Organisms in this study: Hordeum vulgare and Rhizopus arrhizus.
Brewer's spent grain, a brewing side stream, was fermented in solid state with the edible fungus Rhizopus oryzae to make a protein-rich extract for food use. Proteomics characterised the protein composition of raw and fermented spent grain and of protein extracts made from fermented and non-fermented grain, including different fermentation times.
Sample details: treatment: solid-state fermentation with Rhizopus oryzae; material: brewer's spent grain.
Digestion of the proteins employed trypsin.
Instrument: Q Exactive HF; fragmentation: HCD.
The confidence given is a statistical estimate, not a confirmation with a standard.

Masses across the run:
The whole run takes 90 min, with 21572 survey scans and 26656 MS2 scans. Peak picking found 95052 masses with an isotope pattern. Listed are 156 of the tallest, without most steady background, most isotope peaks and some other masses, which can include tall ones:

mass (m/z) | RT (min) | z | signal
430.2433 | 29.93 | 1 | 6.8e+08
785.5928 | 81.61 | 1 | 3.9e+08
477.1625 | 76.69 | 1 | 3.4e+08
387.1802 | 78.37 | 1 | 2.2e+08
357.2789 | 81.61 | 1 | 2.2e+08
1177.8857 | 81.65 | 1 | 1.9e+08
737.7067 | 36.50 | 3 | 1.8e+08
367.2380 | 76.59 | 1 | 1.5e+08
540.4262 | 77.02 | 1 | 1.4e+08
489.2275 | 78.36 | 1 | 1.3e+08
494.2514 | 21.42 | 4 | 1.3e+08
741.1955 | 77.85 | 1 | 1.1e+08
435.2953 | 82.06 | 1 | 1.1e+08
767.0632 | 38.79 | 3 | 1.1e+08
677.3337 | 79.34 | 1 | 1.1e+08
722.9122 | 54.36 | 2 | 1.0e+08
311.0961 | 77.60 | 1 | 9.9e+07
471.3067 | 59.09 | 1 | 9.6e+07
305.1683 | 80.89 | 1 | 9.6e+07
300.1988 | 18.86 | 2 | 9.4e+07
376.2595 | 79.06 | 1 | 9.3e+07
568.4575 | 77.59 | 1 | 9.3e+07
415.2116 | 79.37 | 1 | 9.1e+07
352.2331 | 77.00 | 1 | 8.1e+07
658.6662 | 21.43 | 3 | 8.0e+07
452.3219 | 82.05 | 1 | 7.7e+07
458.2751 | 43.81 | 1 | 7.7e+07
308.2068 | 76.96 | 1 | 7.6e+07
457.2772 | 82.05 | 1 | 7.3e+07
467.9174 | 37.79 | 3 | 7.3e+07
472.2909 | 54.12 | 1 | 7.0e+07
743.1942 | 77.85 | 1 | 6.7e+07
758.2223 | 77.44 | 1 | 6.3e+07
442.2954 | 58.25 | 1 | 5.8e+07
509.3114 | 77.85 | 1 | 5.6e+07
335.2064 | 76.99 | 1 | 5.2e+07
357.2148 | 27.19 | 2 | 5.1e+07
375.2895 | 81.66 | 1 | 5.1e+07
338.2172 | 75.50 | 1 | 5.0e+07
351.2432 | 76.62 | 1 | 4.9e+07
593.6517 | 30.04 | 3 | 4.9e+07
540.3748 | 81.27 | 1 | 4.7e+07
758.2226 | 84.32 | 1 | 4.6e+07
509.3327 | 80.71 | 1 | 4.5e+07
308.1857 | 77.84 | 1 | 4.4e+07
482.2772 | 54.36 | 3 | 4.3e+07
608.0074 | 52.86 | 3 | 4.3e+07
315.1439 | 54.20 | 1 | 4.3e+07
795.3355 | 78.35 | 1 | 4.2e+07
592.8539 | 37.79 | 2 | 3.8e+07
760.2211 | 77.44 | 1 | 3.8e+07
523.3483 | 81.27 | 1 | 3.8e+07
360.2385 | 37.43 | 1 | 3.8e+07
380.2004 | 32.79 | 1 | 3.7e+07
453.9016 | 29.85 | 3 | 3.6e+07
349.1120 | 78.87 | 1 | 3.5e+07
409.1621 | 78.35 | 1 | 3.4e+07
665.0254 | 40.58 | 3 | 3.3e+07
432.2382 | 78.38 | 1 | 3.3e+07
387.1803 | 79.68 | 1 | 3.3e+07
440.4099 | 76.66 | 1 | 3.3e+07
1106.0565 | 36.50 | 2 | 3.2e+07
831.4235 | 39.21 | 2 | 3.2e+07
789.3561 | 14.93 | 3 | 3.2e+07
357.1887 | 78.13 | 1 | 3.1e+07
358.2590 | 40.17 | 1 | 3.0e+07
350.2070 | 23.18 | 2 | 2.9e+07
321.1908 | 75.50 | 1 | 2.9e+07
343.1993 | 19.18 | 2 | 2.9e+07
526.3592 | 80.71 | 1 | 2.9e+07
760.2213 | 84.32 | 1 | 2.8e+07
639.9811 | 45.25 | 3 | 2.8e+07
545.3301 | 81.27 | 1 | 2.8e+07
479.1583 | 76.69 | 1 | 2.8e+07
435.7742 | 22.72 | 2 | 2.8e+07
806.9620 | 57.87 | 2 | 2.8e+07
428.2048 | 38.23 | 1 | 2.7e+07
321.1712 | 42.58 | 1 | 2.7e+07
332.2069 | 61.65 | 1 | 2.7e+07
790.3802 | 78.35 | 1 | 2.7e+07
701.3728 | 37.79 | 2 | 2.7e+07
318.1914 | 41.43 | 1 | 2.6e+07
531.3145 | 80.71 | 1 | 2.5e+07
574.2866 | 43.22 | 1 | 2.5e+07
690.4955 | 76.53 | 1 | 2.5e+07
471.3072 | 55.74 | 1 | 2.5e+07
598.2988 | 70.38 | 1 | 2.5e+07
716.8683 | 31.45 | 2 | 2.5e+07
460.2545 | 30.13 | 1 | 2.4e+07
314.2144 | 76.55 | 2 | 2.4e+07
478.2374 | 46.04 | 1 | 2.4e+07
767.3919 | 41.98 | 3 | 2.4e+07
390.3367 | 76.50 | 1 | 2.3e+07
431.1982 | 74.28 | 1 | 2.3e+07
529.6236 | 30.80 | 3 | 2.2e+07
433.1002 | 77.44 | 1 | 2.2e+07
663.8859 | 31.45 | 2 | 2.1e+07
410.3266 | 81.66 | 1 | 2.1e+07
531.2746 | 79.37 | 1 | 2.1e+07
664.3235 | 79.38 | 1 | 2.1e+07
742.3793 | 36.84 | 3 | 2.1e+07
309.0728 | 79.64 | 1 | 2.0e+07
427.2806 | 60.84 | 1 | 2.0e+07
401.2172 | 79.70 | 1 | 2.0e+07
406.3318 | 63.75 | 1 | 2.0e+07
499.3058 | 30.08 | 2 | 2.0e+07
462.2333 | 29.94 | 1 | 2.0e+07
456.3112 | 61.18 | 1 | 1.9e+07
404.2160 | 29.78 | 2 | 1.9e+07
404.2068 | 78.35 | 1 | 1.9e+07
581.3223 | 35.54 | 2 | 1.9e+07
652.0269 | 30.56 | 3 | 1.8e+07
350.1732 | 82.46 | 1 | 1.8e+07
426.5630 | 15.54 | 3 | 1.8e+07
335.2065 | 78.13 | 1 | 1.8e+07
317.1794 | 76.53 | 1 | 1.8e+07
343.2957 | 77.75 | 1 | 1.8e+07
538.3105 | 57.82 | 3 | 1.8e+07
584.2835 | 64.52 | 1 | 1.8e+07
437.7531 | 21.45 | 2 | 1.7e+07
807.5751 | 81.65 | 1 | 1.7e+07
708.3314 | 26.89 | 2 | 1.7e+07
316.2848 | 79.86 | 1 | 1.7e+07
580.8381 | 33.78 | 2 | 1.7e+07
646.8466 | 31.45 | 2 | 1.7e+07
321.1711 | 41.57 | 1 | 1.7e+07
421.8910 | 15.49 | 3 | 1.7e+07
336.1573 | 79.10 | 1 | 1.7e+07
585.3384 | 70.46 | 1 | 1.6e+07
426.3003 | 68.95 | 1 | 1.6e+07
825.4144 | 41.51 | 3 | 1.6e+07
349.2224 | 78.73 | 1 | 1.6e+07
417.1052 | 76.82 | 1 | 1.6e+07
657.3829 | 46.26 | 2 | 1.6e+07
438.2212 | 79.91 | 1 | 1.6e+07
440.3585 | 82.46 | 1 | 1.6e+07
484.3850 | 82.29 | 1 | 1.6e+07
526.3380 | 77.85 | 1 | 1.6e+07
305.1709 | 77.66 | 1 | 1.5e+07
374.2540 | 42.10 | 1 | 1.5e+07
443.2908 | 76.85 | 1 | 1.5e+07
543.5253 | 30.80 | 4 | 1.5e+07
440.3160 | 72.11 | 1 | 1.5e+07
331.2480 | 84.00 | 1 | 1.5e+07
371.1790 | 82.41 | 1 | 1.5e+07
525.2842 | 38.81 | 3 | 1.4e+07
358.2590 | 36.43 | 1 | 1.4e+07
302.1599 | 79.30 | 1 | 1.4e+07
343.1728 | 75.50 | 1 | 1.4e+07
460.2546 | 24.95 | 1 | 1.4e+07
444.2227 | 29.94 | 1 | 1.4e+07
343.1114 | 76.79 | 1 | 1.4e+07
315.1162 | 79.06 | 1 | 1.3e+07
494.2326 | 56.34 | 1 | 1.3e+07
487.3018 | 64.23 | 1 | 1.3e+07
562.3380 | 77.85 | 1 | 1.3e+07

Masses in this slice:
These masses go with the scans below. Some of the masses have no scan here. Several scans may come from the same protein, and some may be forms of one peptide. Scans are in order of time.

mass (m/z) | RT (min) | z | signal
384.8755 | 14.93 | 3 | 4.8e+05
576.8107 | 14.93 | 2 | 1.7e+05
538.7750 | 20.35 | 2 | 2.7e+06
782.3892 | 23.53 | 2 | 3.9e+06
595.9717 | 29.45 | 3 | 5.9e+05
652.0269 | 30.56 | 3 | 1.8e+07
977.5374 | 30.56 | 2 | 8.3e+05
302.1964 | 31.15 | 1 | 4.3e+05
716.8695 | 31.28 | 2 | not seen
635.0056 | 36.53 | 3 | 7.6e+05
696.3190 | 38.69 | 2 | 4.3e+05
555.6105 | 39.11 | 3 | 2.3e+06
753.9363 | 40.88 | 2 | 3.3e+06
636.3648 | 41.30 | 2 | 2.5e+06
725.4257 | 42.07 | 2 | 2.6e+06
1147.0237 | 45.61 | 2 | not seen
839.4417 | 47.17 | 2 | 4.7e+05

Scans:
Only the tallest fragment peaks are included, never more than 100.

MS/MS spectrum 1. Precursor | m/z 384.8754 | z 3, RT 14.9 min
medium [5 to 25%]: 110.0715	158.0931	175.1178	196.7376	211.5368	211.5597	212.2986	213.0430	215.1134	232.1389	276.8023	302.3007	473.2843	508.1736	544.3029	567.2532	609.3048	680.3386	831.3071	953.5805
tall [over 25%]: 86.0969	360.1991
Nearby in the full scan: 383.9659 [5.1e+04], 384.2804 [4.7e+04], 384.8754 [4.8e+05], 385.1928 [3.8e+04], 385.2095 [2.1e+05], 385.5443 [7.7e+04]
Suggested sequence: ISHAEAALGAGR [0.90]
Peaks accounted for:
imm L/I: 86.0969
y4: 360.1991
y5: 473.2843
imm H: 110.0715
y2: 232.1389
b7: 680.3386
y1: 175.1178
b6: 609.3048
y1-NH3: 158.0931
y2-NH3: 215.1134

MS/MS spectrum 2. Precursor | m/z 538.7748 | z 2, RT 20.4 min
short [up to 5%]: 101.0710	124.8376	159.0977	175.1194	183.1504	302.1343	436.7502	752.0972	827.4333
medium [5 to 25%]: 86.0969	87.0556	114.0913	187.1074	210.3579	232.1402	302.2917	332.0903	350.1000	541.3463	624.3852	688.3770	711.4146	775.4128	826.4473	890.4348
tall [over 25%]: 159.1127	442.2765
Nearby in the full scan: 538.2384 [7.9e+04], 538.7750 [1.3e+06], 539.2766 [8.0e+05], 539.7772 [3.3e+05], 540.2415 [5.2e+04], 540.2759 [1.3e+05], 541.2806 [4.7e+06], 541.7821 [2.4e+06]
Suggested sequence: SVDSM(+15.99)VPIGR [0.99]
Peaks accounted for:
a2: 159.1127
y4: 442.2765
b2: 187.1074
y8: 890.4348
y5: 541.3463
y7-CH4SO: 711.4146
imm L/I: 86.0969
y7: 775.4128
int. DSM(+15.99): 350.1000
int. DSM(+15.99)-H2O: 332.0903
y6: 688.3770
y2: 232.1402
y6-CH4SO: 624.3852
b3: 302.1343
y1: 175.1194

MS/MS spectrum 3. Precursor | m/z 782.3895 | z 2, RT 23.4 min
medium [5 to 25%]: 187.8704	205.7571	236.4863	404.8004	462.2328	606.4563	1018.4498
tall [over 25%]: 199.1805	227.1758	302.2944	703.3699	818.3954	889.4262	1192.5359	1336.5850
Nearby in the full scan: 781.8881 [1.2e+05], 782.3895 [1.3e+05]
Suggested sequence: ILGSSSEADLQETGR selected as M+1 [0.90]
Peaks accounted for:
a2: 199.1805
y13: 1336.5850
b2: 227.1758
y8: 889.4262
y11: 1192.5359
y6: 703.3699
y7: 818.3954
y4: 462.2328

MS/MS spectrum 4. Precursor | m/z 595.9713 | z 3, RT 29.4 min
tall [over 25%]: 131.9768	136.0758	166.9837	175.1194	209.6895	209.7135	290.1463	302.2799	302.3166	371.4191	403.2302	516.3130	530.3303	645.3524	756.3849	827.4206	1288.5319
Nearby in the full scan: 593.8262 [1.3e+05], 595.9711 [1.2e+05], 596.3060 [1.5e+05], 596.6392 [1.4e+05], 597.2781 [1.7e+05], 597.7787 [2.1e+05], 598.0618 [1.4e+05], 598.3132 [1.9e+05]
Suggested sequence: IDRELEAADQEIIDR [0.99]
Peaks accounted for:
y4: 516.3130
y1: 175.1194
b6: 756.3849
y3: 403.2302
b7: 827.4206
y2: 290.1463
y5: 645.3524

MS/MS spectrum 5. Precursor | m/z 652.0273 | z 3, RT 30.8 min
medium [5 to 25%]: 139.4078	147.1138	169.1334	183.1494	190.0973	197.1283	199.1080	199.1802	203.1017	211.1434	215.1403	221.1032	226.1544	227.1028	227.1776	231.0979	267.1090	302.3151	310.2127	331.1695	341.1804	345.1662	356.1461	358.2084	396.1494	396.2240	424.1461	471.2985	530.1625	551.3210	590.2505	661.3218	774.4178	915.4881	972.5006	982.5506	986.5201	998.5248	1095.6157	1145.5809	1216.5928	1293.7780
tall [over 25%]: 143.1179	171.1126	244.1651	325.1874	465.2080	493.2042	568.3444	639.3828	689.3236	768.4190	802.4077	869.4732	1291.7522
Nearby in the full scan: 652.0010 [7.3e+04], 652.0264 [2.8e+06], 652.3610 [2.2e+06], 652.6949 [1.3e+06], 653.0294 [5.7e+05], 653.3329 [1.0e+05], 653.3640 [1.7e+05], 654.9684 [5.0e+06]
Suggested sequence: VAPEEHPVLLTEAPLNPK [0.99]
Peaks accounted for:
y5: 568.3444
a2: 143.1179
y2: 244.1651
y6: 639.3828
int. PEEH: 493.2042
y8: 869.4732
b2: 171.1126
int. PLN: 325.1874
y12: 1291.7522
int. PEEHPV: 689.3236
y7: 768.4190
int. EH: 267.1090
int. PEE: 356.1461
y3: 358.2084
int. TE: 231.0979
y9: 982.5506
int. PE-CO: 199.1080
int. PV-CO: 169.1334
y2-H2O: 226.1544
int. PE: 227.1028
y1: 147.1138
int. PV: 197.1283
int. PVL: 310.2127
y3-NH3: 341.1804
int. PL: 211.1434
int. PL-CO: 183.1494
int. TE-CO: 203.1017
y5-NH3: 551.3210
int. LT: 215.1403
int. APLN: 396.2240
b9: 972.5006
int. EEH: 396.1494
y4: 471.2985

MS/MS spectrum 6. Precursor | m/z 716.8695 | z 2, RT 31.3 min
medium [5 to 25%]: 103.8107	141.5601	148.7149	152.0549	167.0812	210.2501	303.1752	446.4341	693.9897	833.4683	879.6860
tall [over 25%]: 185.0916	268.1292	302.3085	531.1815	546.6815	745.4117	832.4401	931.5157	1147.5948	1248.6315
Suggested sequence: PSTSEVSSILEQR [0.99]
Peaks accounted for:
y7: 832.4401
y8: 931.5157
b3-H2O: 268.1292
y11: 1248.6315
b2: 185.0916
y6: 745.4117
y10: 1147.5948
y2: 303.1752
b2-H2O: 167.0812

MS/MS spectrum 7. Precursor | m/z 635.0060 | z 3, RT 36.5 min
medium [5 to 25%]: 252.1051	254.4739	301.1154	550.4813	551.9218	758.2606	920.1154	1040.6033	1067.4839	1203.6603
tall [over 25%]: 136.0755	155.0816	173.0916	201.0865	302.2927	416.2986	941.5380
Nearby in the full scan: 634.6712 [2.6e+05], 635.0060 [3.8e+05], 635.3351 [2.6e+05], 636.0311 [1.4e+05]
Suggested sequence: AEVDANVYVPLEADLRK selected as M+1 [0.90]
Peaks accounted for:
y8: 941.5380
b2: 201.0865
a2: 173.0916
imm Y: 136.0755
y3: 416.2986
int. DAN: 301.1154
y9: 1040.6033
y10: 1203.6603

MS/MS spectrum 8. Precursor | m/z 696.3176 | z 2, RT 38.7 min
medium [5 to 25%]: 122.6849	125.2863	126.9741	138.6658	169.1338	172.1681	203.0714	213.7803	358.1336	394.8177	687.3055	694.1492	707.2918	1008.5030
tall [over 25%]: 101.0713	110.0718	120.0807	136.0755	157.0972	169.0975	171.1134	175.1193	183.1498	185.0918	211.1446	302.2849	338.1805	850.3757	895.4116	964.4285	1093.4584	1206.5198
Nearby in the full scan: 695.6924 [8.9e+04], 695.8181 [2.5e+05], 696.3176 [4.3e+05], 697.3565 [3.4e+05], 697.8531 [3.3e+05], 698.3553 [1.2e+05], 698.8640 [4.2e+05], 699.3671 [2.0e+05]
Suggested sequence: SPLENYFSDYR selected as M+1 [0.99]
Peaks accounted for:
y2: 338.1805
b2: 185.0918
y8: 1093.4584
a2: 157.0972
y7: 964.4285
int. PL-CO: 183.1498
imm Y: 136.0755
y6: 850.3757
y1: 175.1193
int. PL: 211.1446
y9: 1206.5198
imm F: 120.0807
y5: 687.3055

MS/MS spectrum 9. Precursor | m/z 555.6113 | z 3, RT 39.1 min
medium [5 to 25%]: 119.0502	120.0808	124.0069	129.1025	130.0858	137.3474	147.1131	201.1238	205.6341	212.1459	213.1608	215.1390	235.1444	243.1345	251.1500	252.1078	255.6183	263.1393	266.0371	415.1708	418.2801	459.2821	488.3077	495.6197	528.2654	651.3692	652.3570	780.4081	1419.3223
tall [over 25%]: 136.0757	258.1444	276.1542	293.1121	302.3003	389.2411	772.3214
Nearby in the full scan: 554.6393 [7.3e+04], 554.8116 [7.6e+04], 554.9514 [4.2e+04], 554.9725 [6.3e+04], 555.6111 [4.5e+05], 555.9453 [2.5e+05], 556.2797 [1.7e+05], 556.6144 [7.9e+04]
Suggested sequence: YNHLEDLEYVLEK [0.99]
Peaks accounted for:
imm Y: 136.0757
b6: 772.3214
y2: 276.1542
int. EY: 293.1121
y3: 389.2411
y2-H2O: 258.1444
y5: 651.3692
int. YV-CO: 235.1444
b3: 415.1708
y1-H2O: 129.1025
y1: 147.1131
y6: 780.4081
int. HL: 251.1500
b4: 528.2654
int. YV: 263.1393
y4: 488.3077
int. VL: 213.1608
int. NH: 252.1078
y1-NH3: 130.0858
int. LE-CO: 215.1390
int. LE: 243.1345

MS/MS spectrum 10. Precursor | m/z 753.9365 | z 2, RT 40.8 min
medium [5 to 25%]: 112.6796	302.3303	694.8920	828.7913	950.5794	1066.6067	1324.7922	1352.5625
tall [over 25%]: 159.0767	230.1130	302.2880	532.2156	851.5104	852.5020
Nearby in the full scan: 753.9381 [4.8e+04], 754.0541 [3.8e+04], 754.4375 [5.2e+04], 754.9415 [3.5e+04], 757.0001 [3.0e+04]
Suggested sequence: TGAIVDVPVGPGVLGR [0.90]
Peaks accounted for:
y9: 851.5104
b3: 230.1130
b2: 159.0767
y15-NH3++: 694.8920
y10: 950.5794

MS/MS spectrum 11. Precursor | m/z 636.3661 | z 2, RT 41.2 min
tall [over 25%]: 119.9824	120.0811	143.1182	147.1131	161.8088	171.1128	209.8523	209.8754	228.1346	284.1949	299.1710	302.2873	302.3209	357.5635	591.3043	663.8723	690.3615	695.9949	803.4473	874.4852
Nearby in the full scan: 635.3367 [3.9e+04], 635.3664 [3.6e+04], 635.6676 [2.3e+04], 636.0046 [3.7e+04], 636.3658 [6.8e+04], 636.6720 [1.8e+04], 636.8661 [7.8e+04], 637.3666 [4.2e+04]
Suggested sequence: GLLNAIVIDESK [0.99]
Peaks accounted for:
a2: 143.1182
y6: 690.3615
b2: 171.1128
y5: 591.3043
y7: 803.4473
int. LN: 228.1346
int. LNA: 299.1710
y8: 874.4852
y1: 147.1131
b3: 284.1949

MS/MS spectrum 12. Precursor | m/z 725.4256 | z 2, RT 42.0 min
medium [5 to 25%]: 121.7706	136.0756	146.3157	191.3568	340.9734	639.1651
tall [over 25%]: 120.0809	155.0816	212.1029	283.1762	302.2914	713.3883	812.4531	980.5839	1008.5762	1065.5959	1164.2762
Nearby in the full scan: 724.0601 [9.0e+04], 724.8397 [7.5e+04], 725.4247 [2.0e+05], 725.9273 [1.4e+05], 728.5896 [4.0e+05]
Suggested sequence: RTGAIVDVPVGPGVL [0.85]
Peaks accounted for:
b7: 713.3883
b8: 812.4531
b10: 1008.5762
b11: 1065.5959
int. GPG: 212.1029
a10: 980.5839

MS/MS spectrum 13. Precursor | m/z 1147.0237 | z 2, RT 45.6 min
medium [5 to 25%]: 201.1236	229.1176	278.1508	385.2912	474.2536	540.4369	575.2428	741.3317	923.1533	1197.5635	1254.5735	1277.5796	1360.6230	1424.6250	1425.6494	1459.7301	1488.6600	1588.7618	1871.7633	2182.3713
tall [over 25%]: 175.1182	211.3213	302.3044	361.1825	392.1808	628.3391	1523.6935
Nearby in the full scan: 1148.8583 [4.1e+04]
Suggested sequence: DLYSNIVM(+15.99)SGGTTM(+15.99)YPGIADR [0.90]
Peaks accounted for:
y6: 628.3391
y1: 175.1182
y3: 361.1825
b3: 392.1808
y14: 1488.6600
a2: 201.1236
y11: 1197.5635
b2: 229.1176
b12: 1254.5735
b5-H2O: 575.2428

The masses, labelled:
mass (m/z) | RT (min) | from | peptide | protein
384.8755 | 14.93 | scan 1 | ISHAEAALGAGR | Uncharacterized protein (A0A9P7C4T1)
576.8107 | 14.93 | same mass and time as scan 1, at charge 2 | ISHAEAALGAGR | Uncharacterized protein (A0A9P7C4T1)
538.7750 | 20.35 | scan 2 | SVDSM(+15.99)VPIGR | ATP synthase subunit alpha (A0A9P6XFD3)
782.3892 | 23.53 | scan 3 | ILGSSSEADLQETGR selected as M+1 | ATP synthase subunit alpha (A0A9P6XFD3)
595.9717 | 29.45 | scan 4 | IDRELEAADQEIIDR | Uncharacterized protein (A0A9P7C4T1)
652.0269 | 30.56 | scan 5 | VAPEEHPVLLTEAPLNPK | Actin (A0A9P7BU46)
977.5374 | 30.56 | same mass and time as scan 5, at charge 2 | VAPEEHPVLLTEAPLNPK | Actin (A0A9P7BU46)
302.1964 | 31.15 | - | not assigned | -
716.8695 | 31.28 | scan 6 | PSTSEVSSILEQR | ATP synthase subunit alpha (A0A9P6XFD3)
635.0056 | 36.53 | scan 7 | AEVDANVYVPLEADLRK selected as M+1 | Uncharacterized protein (A0A9P7C8W2)
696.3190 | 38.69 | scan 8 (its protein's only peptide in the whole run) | SPLENYFSDYR selected as M+1 | Guanine nucleotide-binding protein alpha-16 subunit (A0A9P6YLN3) (rests on one peptide)
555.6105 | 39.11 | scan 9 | YNHLEDLEYVLEK | Ornithine aminotransferase (A0A9P6YAE9)
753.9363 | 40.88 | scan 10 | TGAIVDVPVGPGVLGR | ATP synthase subunit alpha (A0A9P6XFD3)
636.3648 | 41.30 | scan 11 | GLLNAIVIDESK | Ornithine aminotransferase (A0A9P6YAE9)
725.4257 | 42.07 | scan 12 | RTGAIVDVPVGPGVL | ATP synthase subunit alpha (A0A9P6XFD3)
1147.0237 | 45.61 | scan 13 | DLYSNIVM(+15.99)SGGTTM(+15.99)YPGIADR | Actin (A0A9P7BU46)
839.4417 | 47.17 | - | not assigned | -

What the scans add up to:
- Scans 1 and 4: 2 peptides of Uncharacterized protein (G6F51_011590, A0A9P7C4T1). These scans cover residues 10-21 and 59-73 of its 91 residues.
- Scans 2, 3, 6, 10 and 12: 5 peptides of ATP synthase subunit alpha (G6F64_003234, A0A9P6XFD3). These scans cover residues 41-68, 128-144 and 190-199 of its 547 residues.
- Scans 5 and 13: 2 peptides of Actin (G6F64_004678, A0A9P7BU46). These scans cover residues 96-113 and 292-312 of its 375 residues.
- Scans 9 and 11: 2 peptides of Ornithine aminotransferase (G6F51_006759, A0A9P6YAE9). These scans cover residues 182-194 and 350-361 of its 429 residues.